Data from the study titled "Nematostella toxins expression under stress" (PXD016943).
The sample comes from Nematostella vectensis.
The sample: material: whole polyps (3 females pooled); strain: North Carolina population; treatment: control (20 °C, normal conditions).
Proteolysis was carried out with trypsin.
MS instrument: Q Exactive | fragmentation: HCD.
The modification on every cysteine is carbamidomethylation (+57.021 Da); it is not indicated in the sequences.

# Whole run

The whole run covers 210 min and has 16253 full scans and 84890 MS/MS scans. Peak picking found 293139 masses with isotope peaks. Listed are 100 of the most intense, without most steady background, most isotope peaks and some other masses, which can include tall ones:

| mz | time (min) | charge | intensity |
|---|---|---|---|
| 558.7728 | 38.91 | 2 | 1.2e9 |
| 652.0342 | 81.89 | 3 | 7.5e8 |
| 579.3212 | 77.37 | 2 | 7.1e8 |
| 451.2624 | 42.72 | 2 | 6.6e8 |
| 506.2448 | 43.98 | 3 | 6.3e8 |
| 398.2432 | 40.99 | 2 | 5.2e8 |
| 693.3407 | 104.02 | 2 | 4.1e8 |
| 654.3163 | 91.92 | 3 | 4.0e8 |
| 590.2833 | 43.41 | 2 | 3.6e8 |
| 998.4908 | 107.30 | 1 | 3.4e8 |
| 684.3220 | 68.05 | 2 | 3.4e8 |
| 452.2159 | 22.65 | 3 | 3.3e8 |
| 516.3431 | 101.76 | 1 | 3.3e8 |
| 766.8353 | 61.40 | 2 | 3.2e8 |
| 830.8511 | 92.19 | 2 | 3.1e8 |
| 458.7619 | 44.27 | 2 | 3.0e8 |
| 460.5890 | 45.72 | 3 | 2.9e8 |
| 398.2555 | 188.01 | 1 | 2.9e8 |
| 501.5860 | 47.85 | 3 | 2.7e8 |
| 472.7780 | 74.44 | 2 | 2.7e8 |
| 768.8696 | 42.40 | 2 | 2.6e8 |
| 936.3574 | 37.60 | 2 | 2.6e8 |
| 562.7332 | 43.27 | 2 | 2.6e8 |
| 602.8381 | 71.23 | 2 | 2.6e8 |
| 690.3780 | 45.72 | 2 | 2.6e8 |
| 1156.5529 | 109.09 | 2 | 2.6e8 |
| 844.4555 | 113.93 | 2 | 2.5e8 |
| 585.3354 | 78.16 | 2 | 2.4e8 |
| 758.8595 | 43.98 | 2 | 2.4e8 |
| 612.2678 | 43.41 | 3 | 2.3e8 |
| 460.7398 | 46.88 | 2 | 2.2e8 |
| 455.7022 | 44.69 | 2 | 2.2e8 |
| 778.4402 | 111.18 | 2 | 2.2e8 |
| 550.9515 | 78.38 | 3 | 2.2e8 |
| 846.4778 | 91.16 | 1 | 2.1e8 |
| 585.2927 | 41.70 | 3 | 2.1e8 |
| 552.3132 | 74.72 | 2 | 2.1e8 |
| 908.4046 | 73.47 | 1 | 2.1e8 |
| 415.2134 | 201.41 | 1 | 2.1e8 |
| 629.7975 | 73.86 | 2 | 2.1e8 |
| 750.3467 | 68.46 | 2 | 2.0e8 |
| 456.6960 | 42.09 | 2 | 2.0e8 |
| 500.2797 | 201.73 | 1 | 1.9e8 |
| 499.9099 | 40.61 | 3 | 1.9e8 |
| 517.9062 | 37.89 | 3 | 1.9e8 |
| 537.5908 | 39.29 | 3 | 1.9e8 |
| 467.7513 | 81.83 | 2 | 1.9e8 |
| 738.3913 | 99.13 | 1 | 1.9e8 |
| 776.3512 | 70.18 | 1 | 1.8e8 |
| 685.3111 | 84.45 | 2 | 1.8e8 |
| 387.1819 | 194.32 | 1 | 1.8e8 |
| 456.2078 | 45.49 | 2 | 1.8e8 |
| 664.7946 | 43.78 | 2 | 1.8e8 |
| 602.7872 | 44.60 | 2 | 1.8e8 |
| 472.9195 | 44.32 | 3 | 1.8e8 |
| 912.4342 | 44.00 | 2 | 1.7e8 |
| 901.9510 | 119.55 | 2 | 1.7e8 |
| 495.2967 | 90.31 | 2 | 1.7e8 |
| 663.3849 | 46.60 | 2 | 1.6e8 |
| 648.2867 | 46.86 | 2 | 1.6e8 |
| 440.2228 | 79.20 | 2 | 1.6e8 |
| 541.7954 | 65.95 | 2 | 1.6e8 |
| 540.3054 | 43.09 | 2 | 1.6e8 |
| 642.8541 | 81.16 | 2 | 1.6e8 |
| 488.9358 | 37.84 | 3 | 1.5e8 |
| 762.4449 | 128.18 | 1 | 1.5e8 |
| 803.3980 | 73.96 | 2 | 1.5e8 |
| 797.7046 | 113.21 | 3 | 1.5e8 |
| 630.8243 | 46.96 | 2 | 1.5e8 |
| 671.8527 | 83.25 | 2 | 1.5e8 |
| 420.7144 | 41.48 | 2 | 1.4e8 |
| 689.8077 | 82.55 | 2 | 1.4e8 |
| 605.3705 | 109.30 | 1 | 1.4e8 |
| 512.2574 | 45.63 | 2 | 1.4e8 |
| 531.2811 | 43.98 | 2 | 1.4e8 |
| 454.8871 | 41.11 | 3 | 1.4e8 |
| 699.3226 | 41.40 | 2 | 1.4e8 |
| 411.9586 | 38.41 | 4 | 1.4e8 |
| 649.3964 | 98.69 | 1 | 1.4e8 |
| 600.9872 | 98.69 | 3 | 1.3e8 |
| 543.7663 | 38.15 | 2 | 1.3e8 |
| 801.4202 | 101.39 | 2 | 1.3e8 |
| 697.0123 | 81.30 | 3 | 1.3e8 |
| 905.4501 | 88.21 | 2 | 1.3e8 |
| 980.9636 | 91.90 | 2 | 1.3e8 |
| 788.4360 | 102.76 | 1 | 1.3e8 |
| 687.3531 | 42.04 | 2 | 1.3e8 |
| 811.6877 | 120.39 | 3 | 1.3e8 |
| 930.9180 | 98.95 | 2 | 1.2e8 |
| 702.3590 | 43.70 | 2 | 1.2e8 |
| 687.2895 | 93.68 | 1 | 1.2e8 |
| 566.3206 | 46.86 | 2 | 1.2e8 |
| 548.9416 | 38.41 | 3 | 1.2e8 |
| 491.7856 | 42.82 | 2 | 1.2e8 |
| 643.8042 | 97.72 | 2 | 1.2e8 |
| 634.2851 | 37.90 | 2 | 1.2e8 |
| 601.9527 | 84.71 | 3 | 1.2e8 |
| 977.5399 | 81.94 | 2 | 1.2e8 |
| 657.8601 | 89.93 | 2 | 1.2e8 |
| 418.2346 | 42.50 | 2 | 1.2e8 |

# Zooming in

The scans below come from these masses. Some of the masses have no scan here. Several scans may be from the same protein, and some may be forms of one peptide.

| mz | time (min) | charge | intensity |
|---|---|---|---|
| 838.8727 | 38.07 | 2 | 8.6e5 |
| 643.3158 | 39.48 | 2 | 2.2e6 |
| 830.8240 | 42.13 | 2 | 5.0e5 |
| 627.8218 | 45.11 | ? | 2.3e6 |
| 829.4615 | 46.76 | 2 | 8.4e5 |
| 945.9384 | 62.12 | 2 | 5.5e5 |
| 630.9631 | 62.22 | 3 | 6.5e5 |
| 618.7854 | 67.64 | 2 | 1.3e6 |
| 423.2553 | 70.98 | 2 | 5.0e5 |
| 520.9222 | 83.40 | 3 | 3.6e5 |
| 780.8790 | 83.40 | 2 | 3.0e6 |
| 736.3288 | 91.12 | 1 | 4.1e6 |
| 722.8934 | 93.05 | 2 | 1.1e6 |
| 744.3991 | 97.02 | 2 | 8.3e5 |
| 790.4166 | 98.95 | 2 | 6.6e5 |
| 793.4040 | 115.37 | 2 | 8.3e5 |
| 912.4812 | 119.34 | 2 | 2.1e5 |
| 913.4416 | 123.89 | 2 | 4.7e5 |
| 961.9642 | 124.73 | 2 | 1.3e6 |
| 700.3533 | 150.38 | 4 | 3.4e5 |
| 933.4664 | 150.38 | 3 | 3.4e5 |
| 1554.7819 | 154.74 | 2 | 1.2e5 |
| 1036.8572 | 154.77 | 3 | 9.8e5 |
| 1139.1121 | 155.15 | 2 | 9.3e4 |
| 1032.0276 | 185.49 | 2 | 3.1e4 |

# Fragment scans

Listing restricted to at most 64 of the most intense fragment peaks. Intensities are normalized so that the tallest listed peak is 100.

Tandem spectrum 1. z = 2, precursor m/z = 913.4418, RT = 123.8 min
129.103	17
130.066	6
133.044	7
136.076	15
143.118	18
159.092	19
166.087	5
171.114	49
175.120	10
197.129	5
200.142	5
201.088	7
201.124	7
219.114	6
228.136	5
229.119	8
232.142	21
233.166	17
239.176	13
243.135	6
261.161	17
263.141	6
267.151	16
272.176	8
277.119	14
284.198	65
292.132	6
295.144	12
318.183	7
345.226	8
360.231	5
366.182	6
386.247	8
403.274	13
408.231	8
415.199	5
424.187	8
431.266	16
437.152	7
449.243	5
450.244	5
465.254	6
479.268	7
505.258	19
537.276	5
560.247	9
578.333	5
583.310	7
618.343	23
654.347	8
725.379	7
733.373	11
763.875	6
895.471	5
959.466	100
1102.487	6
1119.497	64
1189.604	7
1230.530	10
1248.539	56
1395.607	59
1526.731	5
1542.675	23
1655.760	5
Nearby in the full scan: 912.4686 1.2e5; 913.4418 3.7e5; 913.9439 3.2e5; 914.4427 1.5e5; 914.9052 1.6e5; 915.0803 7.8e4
Labelled peaks: 133.044 (C(cam) immonium), 143.118 (a2), 171.114 (b2), 175.120 (y1), 201.124 (internal DI-CO), 229.119 (internal DI), 232.142 (y2), 233.166 (internal LF-CO), 261.161 (internal LF), 267.151 (internal FF-CO), 277.119 (internal FE), 284.198 (b3), 295.144 (internal FF), 345.226 (y3), 360.231 (internal VLF), 403.274 (a4), 408.231 (internal LFF), 424.187 (internal FFE), 431.266 (b4), 437.152 (internal FEC), 505.258 (y4), 537.276 (internal LFFE), 560.247 (y9^2), 578.333 (b5), 618.343 (y5), 733.373 (y6), 959.466 (y8), 1119.497 (y9), 1230.530 (y10-H2O), 1248.539 (y10), 1395.607 (y11), 1542.675 (y12), 1655.760 (y13)
Best hit: AVLFFECPEDICIGR (secure)
Source protein: UMP-CMP kinase (NEMVEDRAFT_v1g233285, A7SJH0)

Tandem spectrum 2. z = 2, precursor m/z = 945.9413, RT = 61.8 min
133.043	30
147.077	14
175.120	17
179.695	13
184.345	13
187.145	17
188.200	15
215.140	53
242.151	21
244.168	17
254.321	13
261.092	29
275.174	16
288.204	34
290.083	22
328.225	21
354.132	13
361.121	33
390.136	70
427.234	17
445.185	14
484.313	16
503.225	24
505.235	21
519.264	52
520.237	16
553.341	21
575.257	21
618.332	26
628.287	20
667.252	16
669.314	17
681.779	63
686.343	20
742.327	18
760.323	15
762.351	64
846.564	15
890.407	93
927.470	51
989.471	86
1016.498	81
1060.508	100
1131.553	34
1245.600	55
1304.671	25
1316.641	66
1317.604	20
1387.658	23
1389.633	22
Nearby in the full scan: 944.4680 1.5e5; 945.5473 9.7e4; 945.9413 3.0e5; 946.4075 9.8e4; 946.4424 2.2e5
Labelled peaks: 133.043 (C(cam) immonium), 175.120 (y1), 187.145 (a2), 215.140 (b2), 242.151 (internal AAV), 290.083 (internal CE), 361.121 (internal CEA), 520.237 (y4), 575.257 (b5), 628.287 (b6-H2O), 742.327 (b7-H2O), 760.323 (b7), 762.351 (y7), 890.407 (y8), 989.471 (y9), 1060.508 (y10), 1131.553 (y11), 1245.600 (y12), 1316.641 (y13), 1387.658 (y14)
Best hit: TLCEAANAAVQGNASEER (secure)
Source protein: Talin (NEMVEDRAFT_v1g159935, A7RL15)

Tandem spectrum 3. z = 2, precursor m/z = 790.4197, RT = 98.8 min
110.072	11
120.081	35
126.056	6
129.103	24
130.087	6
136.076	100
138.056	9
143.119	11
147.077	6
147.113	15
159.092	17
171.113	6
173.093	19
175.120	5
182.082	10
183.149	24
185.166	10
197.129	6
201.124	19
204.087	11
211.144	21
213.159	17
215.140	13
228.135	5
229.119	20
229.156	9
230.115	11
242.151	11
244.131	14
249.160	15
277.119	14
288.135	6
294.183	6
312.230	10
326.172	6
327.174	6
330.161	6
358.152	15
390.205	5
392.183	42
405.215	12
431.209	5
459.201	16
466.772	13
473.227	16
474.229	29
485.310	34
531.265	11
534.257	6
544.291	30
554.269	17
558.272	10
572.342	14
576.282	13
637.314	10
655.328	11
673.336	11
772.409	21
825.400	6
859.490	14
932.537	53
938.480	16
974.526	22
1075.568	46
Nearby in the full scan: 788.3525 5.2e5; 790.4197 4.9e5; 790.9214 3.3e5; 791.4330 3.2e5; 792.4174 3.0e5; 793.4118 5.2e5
Labelled peaks: 129.103 (y1-H2O), 130.087 (y1-NH3), 136.076 (Y immonium), 147.113 (y1), 201.124 (a2), 229.119 (b2), 392.183 (b3), 485.310 (y4), 572.342 (y5), 859.490 (y8), 974.526 (y9), 1075.568 (y10)
Best hit: LDYLTDSSISPLQK (secure)
Source protein: Peptidase M16 C-terminal domain-containing protein (NEMVEDRAFT_v1g246739, A7SQB7)

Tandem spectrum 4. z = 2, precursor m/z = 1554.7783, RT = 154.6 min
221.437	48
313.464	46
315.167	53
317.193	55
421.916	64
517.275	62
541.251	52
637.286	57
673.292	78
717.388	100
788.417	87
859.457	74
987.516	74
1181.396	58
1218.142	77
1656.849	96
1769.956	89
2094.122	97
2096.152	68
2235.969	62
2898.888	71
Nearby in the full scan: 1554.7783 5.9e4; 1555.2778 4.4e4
Labelled peaks: 317.193 (y3), 517.275 (y5), 541.251 (b5-H2O), 673.292 (b6), 717.388 (y7), 788.417 (y8), 859.457 (y9), 987.516 (y11), 1218.142 (y24^2), 1656.849 (y17), 1769.956 (y18), 2094.122 (y21)
Best hit: GSEWVNPEDPNIIAENELLGAAASIEAAAR as its M+1 isotope (probable)
Source protein: Talin (NEMVEDRAFT_v1g159935, A7RL15)

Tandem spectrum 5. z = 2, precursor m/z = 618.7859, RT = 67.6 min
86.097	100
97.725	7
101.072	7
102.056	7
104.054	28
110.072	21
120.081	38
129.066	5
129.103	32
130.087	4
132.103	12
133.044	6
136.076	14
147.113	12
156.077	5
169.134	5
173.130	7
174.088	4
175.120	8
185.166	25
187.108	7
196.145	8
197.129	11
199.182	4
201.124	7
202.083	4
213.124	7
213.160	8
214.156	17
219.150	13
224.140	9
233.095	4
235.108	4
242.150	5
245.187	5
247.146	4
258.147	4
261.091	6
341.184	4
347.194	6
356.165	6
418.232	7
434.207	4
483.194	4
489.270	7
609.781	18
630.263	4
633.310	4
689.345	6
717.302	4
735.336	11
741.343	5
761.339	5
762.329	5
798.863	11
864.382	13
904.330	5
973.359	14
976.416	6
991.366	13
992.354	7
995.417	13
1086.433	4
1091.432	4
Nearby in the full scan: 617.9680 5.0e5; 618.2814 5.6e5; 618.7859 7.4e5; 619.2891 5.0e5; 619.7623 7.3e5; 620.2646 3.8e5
Labelled peaks: 86.097 (L/I immonium), 101.072 (a1), 102.056 (E immonium), 104.054 (M immonium), 129.103 (y1-H2O), 130.087 (y1-NH3), 147.113 (y1), 214.156 (a2), 224.140 (b2-H2O), 242.150 (b2), 258.147 (y2-H2O), 347.194 (y3), 356.165 (b3-NH3), 418.232 (y4), 489.270 (y5), 609.781 (parent-H2O^2), 735.336 (y7), 864.382 (y8), 995.417 (y9)
Best hit: QLMEDMAAAEK (secure)
Source protein: Peptidase M16 C-terminal domain-containing protein (NEMVEDRAFT_v1g246739, A7SQB7)

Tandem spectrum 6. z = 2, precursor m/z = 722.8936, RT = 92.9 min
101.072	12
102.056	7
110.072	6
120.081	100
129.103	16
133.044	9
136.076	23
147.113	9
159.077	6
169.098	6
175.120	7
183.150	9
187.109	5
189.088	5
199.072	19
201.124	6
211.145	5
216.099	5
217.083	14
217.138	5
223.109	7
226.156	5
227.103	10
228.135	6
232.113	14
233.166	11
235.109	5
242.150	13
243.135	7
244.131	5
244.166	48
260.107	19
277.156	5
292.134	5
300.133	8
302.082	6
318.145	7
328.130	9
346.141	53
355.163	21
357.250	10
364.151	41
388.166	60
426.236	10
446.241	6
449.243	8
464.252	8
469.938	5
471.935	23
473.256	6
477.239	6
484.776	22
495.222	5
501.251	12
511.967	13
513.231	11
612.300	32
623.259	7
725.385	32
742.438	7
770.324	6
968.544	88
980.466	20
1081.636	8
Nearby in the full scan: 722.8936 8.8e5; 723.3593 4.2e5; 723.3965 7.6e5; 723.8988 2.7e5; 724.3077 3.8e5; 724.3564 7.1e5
Labelled peaks: 101.072 (Q immonium), 102.056 (a1), 120.081 (F immonium), 129.103 (y1-H2O), 147.113 (y1), 159.077 (internal SA), 183.150 (internal LP-CO), 189.088 (a2), 199.072 (b2-H2O), 211.145 (internal LP), 216.099 (internal QS), 217.083 (b2), 226.156 (y2-H2O), 227.103 (internal PE), 235.109 (internal SF), 244.166 (y2), 346.141 (b3-H2O), 355.163 (internal PEQ), 357.250 (y3), 364.151 (b3), 449.243 (a4), 477.239 (b4), 484.776 (y9^2), 513.231 (internal PEQSA), 612.300 (internal PEQSAV), 968.544 (y9), 1081.636 (y10)
Best hit: ESFLPEQSAVIPK (secure)
Source protein: Peptidase M16 C-terminal domain-containing protein (NEMVEDRAFT_v1g246739, A7SQB7)

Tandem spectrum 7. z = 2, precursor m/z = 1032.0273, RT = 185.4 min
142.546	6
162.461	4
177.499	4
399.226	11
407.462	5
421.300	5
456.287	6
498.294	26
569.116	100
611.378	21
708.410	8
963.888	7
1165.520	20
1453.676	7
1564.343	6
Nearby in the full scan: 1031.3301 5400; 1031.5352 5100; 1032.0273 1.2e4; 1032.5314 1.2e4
Labelled peaks: 399.226 (b3), 498.294 (b4), 611.378 (b5), 1165.520 (y11)
Best hit: [Carbamyl]-IIEVISSIADGSEALDMTR (uncertain)
Source protein: Peptidase M16 C-terminal domain-containing protein (NEMVEDRAFT_v1g246739, A7SQB7), if the peptide is right

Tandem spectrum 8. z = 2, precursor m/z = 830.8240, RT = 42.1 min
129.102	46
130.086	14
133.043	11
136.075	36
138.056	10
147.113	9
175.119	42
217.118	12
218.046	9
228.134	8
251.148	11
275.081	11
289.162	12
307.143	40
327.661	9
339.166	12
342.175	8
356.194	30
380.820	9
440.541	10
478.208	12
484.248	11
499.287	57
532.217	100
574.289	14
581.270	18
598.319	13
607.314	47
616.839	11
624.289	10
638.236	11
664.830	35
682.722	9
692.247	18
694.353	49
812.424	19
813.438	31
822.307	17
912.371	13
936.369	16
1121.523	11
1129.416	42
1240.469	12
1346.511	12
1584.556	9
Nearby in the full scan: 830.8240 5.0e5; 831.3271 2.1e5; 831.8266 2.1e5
Labelled peaks: 129.102 (y1-H2O), 130.086 (y1-NH3), 133.043 (C(cam) immonium), 147.113 (y1), 307.143 (y2), 478.208 (y4), 532.217 (b4), 638.236 (y5), 692.247 (b5), 822.307 (parent-NH3^2), 936.369 (b7), 1129.416 (y9)
Best hit: RMEDCPFSCGNCK (secure)
Source protein: ShKT domain-containing protein (NEMVEDRAFT_v1g217492, A7SU13)

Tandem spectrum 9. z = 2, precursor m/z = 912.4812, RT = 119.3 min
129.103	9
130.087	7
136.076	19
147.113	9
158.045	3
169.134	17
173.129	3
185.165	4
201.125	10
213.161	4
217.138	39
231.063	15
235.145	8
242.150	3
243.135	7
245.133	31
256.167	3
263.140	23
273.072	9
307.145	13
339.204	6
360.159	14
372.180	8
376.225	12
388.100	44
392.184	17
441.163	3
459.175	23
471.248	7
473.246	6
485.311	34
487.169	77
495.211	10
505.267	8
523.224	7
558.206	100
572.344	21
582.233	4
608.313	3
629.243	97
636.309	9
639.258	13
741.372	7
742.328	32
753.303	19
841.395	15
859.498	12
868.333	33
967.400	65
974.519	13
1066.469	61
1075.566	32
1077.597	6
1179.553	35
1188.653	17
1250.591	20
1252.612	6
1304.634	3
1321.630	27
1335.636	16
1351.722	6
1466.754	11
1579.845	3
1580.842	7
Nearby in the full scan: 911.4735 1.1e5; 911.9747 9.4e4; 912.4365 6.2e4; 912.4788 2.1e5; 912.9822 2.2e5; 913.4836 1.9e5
Compared with scan 3, this peptide measures about 244.12 Da heavier. Shared peaks include scan 3's y1, y4, y5, y8, y9 and y10. Shifted by that mass: scan 3's b2 to 473.246 (b4 here), b3 to 636.309 (b5 here).
Labelled peaks: 129.103 (y1-H2O), 130.087 (y1-NH3), 136.076 (Y immonium), 147.113 (y1), 217.138 (a2), 245.133 (b2), 339.204 (internal PLQ), 360.159 (internal MLD), 392.184 (internal LDY), 473.246 (b4), 485.311 (y4), 505.267 (internal LDYL), 523.224 (internal MLDY), 572.344 (y5), 608.313 (a5), 636.309 (b5), 859.498 (y8), 974.519 (y9), 1075.566 (y10), 1188.653 (y11), 1252.612 (b11), 1321.630 (b12-H2O), 1351.722 (y12), 1466.754 (y13), 1579.845 (y14)
Best hit: IMLDYLTDSSISPLQK (secure)
Source protein: Peptidase M16 C-terminal domain-containing protein (NEMVEDRAFT_v1g246739, A7SQB7)

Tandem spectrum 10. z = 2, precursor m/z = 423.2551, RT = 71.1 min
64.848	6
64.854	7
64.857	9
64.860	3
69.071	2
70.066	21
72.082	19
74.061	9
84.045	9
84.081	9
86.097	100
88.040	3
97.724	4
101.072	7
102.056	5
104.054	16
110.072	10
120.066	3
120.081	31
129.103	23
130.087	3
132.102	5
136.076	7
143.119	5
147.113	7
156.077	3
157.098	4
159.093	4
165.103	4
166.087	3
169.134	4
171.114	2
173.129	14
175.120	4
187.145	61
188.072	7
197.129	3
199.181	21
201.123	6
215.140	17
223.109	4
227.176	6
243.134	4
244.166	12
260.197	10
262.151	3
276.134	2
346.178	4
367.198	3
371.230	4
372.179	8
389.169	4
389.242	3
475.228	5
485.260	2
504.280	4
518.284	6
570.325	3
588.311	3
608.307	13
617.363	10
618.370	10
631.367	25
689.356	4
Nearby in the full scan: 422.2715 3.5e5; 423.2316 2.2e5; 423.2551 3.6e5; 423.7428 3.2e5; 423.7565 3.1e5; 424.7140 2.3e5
Labelled peaks: 74.061 (a1), 84.045 (E-H2O immonium), 84.081 (K-NH3 immonium), 86.097 (L/I immonium), 102.056 (E immonium), 129.103 (y1-H2O), 130.087 (y1-NH3), 147.113 (y1), 187.145 (a2), 197.129 (b2-H2O), 215.140 (b2), 260.197 (y2), 371.230 (y3-H2O), 372.179 (internal LEE), 389.242 (y3), 485.260 (internal LLEE), 518.284 (y4), 631.367 (y5)
Best hit: TLLEELK (uncertain); alternatively TLIEELK (uncertain)
Source protein: Mutator-like transposase domain-containing protein (NEMVEDRAFT_v1g219803, A7SZ36)

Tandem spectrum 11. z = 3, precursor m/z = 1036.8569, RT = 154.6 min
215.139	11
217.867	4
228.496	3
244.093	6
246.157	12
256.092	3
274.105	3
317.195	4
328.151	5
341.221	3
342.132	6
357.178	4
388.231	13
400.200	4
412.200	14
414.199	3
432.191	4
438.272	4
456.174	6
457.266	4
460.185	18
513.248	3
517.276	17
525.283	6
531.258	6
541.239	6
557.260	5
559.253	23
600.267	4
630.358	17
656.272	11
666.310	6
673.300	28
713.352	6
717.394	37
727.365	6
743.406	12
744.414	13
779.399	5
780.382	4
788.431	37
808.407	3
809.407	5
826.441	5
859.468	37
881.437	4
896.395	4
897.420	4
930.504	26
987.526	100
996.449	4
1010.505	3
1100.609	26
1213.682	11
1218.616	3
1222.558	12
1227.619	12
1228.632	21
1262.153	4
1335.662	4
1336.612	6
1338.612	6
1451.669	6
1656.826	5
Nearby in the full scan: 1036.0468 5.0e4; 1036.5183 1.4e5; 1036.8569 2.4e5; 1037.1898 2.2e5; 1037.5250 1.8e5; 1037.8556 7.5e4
Labelled peaks: 244.093 (internal EN), 246.157 (y2), 256.092 (b3-H2O), 274.105 (b3), 317.195 (y3), 341.221 (internal NII), 342.132 (internal PED), 357.178 (internal NEL), 388.231 (y4), 400.200 (internal WVN), 432.191 (a4), 438.272 (internal PNII), 456.174 (internal NPED), 460.185 (b4), 517.276 (y5), 531.258 (a5), 541.239 (b5-H2O), 559.253 (b5), 630.358 (y6), 656.272 (b6-NH3), 666.310 (internal PEDPNI), 673.300 (b6), 717.394 (y7), 788.431 (y8), 859.468 (y9), 930.504 (y10), 987.526 (y11), 1100.609 (y12), 1213.682 (y13), 1338.612 (b12), 1451.669 (b13)
Best hit: GSEWVNPEDPNIIAENELLGAAASIEAAAR as its M+1 isotope (probable); alternatively GSEWVNPEDPNIIAEN[Deamidated]ELLGAAASIEAAAR (outside chance)
Source protein: Talin (NEMVEDRAFT_v1g159935, A7RL15)

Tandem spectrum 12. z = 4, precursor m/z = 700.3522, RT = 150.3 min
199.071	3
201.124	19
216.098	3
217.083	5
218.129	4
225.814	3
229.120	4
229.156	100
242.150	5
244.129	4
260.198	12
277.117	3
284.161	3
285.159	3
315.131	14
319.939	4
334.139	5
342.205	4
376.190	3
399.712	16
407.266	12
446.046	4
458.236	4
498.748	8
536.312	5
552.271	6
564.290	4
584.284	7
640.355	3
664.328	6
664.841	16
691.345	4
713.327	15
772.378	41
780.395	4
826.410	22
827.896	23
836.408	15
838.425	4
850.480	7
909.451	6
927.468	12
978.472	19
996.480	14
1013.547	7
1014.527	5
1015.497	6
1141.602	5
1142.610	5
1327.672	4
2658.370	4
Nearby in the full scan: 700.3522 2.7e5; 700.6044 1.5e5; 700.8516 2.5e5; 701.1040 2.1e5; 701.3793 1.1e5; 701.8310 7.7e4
Labelled peaks: 199.071 (internal SE-H2O), 201.124 (internal SL), 216.098 (internal QS), 217.083 (internal SE), 242.150 (internal LQ), 260.198 (y2), 277.117 (internal EF), 315.131 (internal GEQ), 334.139 (b3), 376.190 (internal DFI), 407.266 (y3), 498.748 (b9-H2O^2), 536.312 (y4), 564.290 (b10^2), 584.284 (b5), 713.327 (b6), 772.378 (y12^2), 826.410 (b7), 827.896 (y13-NH3^2), 836.408 (y13^2), 850.480 (y6), 909.451 (b8-H2O), 927.468 (b8), 978.472 (y16-NH3^2), 996.480 (b9-H2O), 1013.547 (y7), 1141.602 (y8), 1142.610 (y8 iso1), 1327.672 (y10)
Best hit: ADFIHELTSLQSEGEQYWKEFLK (secure)
Source protein: Peptidase M16 C-terminal domain-containing protein (NEMVEDRAFT_v1g246739, A7SQB7)

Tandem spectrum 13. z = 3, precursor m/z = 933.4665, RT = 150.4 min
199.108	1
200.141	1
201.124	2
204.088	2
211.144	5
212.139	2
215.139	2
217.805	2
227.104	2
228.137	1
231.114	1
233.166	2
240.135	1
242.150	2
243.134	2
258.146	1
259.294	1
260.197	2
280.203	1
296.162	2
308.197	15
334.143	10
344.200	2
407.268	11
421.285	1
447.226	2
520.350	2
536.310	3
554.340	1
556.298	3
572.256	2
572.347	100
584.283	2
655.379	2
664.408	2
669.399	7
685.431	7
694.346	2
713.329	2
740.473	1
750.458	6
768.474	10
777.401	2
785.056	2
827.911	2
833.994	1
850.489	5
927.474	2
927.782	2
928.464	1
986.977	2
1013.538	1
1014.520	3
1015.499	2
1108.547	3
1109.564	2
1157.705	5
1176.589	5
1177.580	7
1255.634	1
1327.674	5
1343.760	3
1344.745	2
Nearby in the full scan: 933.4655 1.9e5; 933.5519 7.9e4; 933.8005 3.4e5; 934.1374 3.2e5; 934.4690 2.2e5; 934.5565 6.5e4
The same neutral mass as scan 12, in a different charge state and at about the same time. Shared peaks include that scan's b6, b8, y2, y3, y4, y6, y7 and y10.
Labelled peaks: 260.197 (y2), 334.143 (b3), 407.268 (y3), 447.226 (b4), 536.310 (y4), 584.283 (b5), 664.408 (y5), 713.329 (b6), 850.489 (y6), 927.474 (b8), 927.782 (parent-NH3^3), 986.977 (y16^2), 1013.538 (y7), 1109.564 (b10-H2O), 1176.589 (y19^2), 1255.634 (b11), 1327.674 (y10)
Best hit: ADFIHELTSLQSEGEQYWKEFLK (secure)
Source protein: Peptidase M16 C-terminal domain-containing protein (NEMVEDRAFT_v1g246739, A7SQB7)

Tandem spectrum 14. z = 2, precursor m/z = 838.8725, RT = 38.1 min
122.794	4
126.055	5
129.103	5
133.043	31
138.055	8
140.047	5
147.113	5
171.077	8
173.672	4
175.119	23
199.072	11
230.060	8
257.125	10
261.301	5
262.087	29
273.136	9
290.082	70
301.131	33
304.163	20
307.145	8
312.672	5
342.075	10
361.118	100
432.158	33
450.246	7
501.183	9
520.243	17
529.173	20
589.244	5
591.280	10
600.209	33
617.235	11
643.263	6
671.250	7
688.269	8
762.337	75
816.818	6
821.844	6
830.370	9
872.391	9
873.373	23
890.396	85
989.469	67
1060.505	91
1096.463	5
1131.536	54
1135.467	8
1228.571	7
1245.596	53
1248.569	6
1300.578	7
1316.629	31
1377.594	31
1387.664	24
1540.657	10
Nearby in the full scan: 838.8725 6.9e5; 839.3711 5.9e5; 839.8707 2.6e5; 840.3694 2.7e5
Relative to scan 2, the neutral mass is about 214.14 Da lighter. Shared peaks include that scan's y7, y8, y9, y10, y11, y12, y13 and y14. Shifted by that mass: scan 2's b5 to 361.118 (b3 here).
Labelled peaks: 133.043 (a1), 175.119 (y1), 257.125 (internal AAN), 262.087 (a2), 290.082 (b2), 304.163 (y2), 361.118 (b3), 432.158 (b4), 520.243 (y4), 529.173 (b5-NH3), 589.244 (a6), 591.280 (y5), 600.209 (b6-NH3), 617.235 (b6), 671.250 (b7-NH3), 688.269 (b7), 762.337 (y7), 830.370 (parent-NH3^2), 872.391 (y8-H2O), 873.373 (y8-NH3), 890.396 (y8), 989.469 (y9), 1060.505 (y10), 1131.536 (y11), 1228.571 (y12-NH3), 1245.596 (y12), 1316.629 (y13), 1387.664 (y14)
Best hit: CEAANAAVQGNASEER (secure)
Source protein: Talin (NEMVEDRAFT_v1g159935, A7RL15)

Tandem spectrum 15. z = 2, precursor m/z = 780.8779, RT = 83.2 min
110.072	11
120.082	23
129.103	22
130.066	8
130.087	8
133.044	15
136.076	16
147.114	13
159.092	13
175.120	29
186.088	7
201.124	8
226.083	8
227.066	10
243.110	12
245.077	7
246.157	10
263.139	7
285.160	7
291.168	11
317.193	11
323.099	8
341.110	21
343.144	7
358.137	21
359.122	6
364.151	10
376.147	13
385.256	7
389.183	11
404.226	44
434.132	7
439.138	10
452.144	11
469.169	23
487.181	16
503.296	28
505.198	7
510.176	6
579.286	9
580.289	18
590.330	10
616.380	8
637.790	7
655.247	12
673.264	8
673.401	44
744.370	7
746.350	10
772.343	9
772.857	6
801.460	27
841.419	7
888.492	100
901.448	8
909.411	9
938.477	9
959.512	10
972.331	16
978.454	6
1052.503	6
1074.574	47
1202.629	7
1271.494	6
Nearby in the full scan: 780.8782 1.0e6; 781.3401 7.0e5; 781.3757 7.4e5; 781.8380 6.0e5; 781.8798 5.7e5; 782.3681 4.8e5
Labelled peaks: 159.092 (W immonium), 175.120 (y1), 186.088 (internal QG), 227.066 (b2-H2O), 243.110 (internal NQ), 245.077 (b2), 246.157 (y2), 317.193 (y3), 341.110 (b3-H2O), 358.137 (internal DNQ), 359.122 (b3), 404.226 (y4), 469.169 (b4-H2O), 487.181 (b4), 503.296 (y5), 616.380 (y6), 655.247 (b5-H2O), 673.264 (b5), 673.401 (y7), 801.460 (y8), 888.492 (y9), 1074.574 (y10), 1202.629 (y11)
Best hit: EDNQWSQGLVSAAR (secure)
Source protein: Talin (NEMVEDRAFT_v1g159935, A7RL15)

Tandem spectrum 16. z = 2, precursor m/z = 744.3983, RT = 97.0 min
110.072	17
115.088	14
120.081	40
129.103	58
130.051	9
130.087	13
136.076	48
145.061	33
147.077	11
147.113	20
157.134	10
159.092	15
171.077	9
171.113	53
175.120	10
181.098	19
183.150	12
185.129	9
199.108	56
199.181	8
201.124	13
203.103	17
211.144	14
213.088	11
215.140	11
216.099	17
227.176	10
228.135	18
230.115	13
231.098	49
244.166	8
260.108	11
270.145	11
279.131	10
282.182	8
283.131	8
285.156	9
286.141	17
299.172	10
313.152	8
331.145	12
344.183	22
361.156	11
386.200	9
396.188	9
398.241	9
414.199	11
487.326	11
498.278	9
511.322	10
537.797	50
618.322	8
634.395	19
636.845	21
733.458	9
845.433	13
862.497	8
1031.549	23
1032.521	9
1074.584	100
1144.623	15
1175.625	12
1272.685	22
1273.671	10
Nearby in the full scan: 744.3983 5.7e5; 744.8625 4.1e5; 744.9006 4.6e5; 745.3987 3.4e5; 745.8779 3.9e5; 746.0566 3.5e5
Labelled peaks: 120.081 (F immonium), 129.103 (y1-H2O), 130.087 (y1-NH3), 145.061 (b2), 147.113 (y1), 216.099 (b3), 270.145 (internal APT), 285.156 (a4), 313.152 (b4), 396.188 (b5-H2O), 414.199 (b5), 487.326 (y4), 537.797 (y9^2), 634.395 (y5), 636.845 (y11^2), 733.458 (y6), 862.497 (y7), 1074.584 (y9), 1175.625 (y10), 1272.685 (y11)
Best hit: SGAPTPDEVFLQVK (secure)
Source protein: UMP-CMP kinase (NEMVEDRAFT_v1g233285, A7SJH0)

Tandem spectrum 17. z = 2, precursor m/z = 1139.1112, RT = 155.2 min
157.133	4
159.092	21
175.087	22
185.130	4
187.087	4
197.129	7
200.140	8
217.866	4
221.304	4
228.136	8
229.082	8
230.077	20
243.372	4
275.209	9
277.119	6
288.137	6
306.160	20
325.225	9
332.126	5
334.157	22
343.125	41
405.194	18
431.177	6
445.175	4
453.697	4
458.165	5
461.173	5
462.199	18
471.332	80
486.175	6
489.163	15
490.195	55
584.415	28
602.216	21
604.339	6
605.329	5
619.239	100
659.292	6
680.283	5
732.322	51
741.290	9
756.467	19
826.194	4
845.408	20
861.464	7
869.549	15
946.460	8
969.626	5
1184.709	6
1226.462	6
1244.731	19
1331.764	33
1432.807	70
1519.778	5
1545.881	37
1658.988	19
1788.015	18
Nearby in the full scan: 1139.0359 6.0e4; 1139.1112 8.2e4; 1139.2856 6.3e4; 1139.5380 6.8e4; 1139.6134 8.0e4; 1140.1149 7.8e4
Labelled peaks: 197.129 (internal PV), 229.082 (b2), 230.077 (internal DN), 275.209 (y2), 277.119 (internal FE), 325.225 (internal PVK), 343.125 (b3), 462.199 (a4), 471.332 (y4), 490.195 (b4), 584.415 (y5), 602.216 (b5-NH3), 619.239 (b5), 732.322 (b6), 756.467 (y7), 845.408 (b7), 869.549 (y8), 946.460 (b8), 1244.731 (y11), 1331.764 (y12), 1432.807 (y13), 1545.881 (y14), 1658.988 (y15), 1788.015 (y16)
Best hit: [Acetyl]-ADNFELLTSFEVLGDIPVKK (secure)
Source protein: Peptidase M16 C-terminal domain-containing protein (NEMVEDRAFT_v1g246739, A7SQB7)

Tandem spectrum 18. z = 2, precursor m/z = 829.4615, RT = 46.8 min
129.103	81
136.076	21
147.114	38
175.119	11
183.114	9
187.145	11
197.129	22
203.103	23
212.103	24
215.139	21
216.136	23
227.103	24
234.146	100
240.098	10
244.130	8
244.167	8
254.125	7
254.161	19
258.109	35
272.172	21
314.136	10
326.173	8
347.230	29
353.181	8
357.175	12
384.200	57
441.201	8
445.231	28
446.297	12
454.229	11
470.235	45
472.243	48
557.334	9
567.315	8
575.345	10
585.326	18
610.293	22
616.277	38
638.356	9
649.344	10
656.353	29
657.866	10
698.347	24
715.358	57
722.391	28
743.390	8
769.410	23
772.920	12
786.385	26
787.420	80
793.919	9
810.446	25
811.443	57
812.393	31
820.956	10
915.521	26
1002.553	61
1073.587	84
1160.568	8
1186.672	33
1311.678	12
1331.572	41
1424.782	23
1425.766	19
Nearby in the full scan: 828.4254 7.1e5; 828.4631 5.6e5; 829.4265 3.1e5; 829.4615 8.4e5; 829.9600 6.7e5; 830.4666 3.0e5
Labelled peaks: 129.103 (y1-H2O), 147.114 (y1), 187.145 (a2), 197.129 (b2-H2O), 215.139 (b2), 216.136 (y2-H2O), 234.146 (y2), 240.098 (internal EQ-H2O), 258.109 (internal EQ), 326.173 (b3-H2O), 347.230 (y3), 441.201 (internal PDEV), 446.297 (y4), 454.229 (b4-H2O), 472.243 (b4), 557.334 (y5-H2O), 567.315 (b5-H2O), 575.345 (y5), 585.326 (b5), 638.356 (b6-H2O), 649.344 (y12-NH3^2), 656.353 (b6), 657.866 (y12^2), 722.391 (y13^2), 743.390 (b7), 769.410 (y7-H2O), 772.920 (y14^2), 787.420 (y7), 820.956 (parent-NH3^2), 915.521 (y8), 1002.553 (y9), 1073.587 (y10), 1186.672 (y11), 1311.678 (b12), 1424.782 (b13), 1425.766 (y13-H2O)
Best hit: LTEQLASKPDEVISK (secure)
Source protein: Peptidase M16 C-terminal domain-containing protein (NEMVEDRAFT_v1g246739, A7SQB7)

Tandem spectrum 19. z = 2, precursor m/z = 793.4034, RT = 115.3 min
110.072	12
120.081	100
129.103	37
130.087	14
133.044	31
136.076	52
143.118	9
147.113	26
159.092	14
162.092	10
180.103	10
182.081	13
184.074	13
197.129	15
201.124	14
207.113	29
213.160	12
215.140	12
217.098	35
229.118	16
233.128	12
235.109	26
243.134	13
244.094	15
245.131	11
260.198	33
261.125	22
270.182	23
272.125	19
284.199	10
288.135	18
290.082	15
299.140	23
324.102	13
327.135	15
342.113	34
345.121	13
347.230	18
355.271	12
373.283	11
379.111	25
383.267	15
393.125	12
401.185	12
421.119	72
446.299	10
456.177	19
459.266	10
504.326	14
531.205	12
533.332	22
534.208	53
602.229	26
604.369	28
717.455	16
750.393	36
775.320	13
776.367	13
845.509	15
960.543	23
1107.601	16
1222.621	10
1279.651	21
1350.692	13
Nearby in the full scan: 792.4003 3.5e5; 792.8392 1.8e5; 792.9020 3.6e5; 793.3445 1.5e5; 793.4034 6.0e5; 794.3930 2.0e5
Labelled peaks: 120.081 (F immonium), 129.103 (y1-H2O), 130.087 (y1-NH3), 147.113 (y1), 207.113 (a2), 217.098 (b2-H2O), 235.109 (b2), 244.094 (internal AGD), 260.198 (y2), 288.135 (b3-H2O), 347.230 (y3), 446.299 (y4), 533.332 (y5), 604.369 (y6), 717.455 (y7), 845.509 (y8), 960.543 (y9), 1107.601 (y10), 1222.621 (y11), 1279.651 (y12), 1350.692 (y13)
Best hit: FSAGDFDQLASVSLK as its M+1 isotope (secure)
Source protein: Peptidase M16 C-terminal domain-containing protein (NEMVEDRAFT_v1g246739, A7SQB7)

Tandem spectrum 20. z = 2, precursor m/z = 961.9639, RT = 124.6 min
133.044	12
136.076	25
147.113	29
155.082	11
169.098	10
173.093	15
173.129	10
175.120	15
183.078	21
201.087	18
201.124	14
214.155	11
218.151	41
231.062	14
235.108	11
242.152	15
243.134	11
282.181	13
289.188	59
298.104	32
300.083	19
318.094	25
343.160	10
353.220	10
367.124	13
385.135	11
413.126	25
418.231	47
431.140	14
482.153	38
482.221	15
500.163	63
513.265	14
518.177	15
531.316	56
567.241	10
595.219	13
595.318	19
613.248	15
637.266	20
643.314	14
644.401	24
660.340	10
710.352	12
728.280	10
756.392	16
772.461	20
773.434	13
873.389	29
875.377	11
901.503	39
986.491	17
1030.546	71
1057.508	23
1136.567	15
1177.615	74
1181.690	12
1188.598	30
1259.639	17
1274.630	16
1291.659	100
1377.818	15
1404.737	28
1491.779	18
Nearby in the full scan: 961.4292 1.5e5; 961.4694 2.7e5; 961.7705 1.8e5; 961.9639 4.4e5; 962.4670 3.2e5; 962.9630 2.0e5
Labelled peaks: 147.113 (y1), 173.093 (a2), 183.078 (b2-H2O), 201.087 (b2), 201.124 (y2-NH3), 214.155 (internal QI-CO), 218.151 (y2), 231.062 (internal DD), 242.152 (internal QI), 243.134 (internal LE), 289.188 (y3), 298.104 (b3-H2O), 300.083 (internal DDS-H2O), 318.094 (internal DDS), 418.231 (y4), 431.140 (b4), 500.163 (b5-H2O), 518.177 (b5), 531.316 (y5), 613.248 (b6-H2O), 644.401 (y6), 728.280 (b7-NH3), 772.461 (y7), 901.503 (y8), 1030.546 (y9), 1177.615 (y10), 1274.630 (y11-NH3), 1291.659 (y11), 1404.737 (y12), 1491.779 (y13)
Best hit: EADDSLNFEEQILEAAK as its M+1 isotope (secure)
Source protein: Talin (NEMVEDRAFT_v1g159935, A7RL15)

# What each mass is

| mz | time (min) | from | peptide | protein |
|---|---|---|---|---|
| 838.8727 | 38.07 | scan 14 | CEAANAAVQGNASEER | Talin (A7RL15) |
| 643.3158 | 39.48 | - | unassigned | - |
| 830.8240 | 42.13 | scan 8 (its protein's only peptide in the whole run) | RMEDCPFSCGNCK | ShKT domain-containing protein (A7SU13) (rests on one peptide) |
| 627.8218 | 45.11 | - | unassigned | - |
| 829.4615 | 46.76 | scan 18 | LTEQLASKPDEVISK | Peptidase M16 C-terminal domain-containing protein (A7SQB7) |
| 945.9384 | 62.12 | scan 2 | TLCEAANAAVQGNASEER | Talin (A7RL15) |
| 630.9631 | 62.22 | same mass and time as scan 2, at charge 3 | TLCEAANAAVQGNASEER | Talin (A7RL15) |
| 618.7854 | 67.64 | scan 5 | QLMEDMAAAEK | Peptidase M16 C-terminal domain-containing protein (A7SQB7) |
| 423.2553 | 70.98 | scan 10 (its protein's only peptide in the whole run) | TLLEELK (I or L uncertain) | Mutator-like transposase domain-containing protein (A7SZ36) (rests on one peptide) |
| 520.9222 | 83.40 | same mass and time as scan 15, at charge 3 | EDNQWSQGLVSAAR | Talin (A7RL15) |
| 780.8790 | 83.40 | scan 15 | EDNQWSQGLVSAAR | Talin (A7RL15) |
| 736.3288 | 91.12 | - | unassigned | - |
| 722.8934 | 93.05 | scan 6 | ESFLPEQSAVIPK | Peptidase M16 C-terminal domain-containing protein (A7SQB7) |
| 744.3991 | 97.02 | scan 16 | SGAPTPDEVFLQVK | UMP-CMP kinase (A7SJH0) |
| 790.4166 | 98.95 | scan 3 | LDYLTDSSISPLQK | Peptidase M16 C-terminal domain-containing protein (A7SQB7) |
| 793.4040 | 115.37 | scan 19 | FSAGDFDQLASVSLK as its M+1 isotope | Peptidase M16 C-terminal domain-containing protein (A7SQB7) |
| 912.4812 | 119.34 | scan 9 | IMLDYLTDSSISPLQK | Peptidase M16 C-terminal domain-containing protein (A7SQB7) |
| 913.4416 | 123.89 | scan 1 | AVLFFECPEDICIGR | UMP-CMP kinase (A7SJH0) |
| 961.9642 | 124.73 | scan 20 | EADDSLNFEEQILEAAK as its M+1 isotope | Talin (A7RL15) |
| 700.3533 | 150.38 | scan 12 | ADFIHELTSLQSEGEQYWKEFLK | Peptidase M16 C-terminal domain-containing protein (A7SQB7) |
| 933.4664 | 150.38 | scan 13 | ADFIHELTSLQSEGEQYWKEFLK | Peptidase M16 C-terminal domain-containing protein (A7SQB7) |
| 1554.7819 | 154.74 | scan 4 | GSEWVNPEDPNIIAENELLGAAASIEAAAR as its M+1 isotope | Talin (A7RL15) |
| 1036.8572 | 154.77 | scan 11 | GSEWVNPEDPNIIAENELLGAAASIEAAAR as its M+1 isotope | Talin (A7RL15) |
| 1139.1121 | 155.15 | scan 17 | [Acetyl]-ADNFELLTSFEVLGDIPVKK | Peptidase M16 C-terminal domain-containing protein (A7SQB7) |
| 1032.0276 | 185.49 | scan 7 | [Carbamyl]-IIEVISSIADGSEALDMTR (only a guess) | Peptidase M16 C-terminal domain-containing protein (A7SQB7), if the peptide is right |

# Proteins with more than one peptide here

- Scans 1 and 16: 2 peptides of UMP-CMP kinase (NEMVEDRAFT_v1g233285, A7SJH0). These scans cover residues 114-128 and 174-187 of its 195 residues.
- Scans 2, 4, 11, 14, 15 and 20: 5 peptides of Talin (NEMVEDRAFT_v1g159935, A7RL15). These scans cover residues 2311-2340, 2353-2369, 2404-2417 and 2425-2442 of its 2506 residues.
- Scans 3, 5, 6, 9, 12, 13, 17, 18 and 19: 8 peptides of Peptidase M16 C-terminal domain-containing protein (NEMVEDRAFT_v1g246739, A7SQB7). These scans cover residues 2-21, 332-347, 454-476, 494-504, 658-672, 751-765 and 800-812 of its 1084 residues. Scan 7 may belong here too.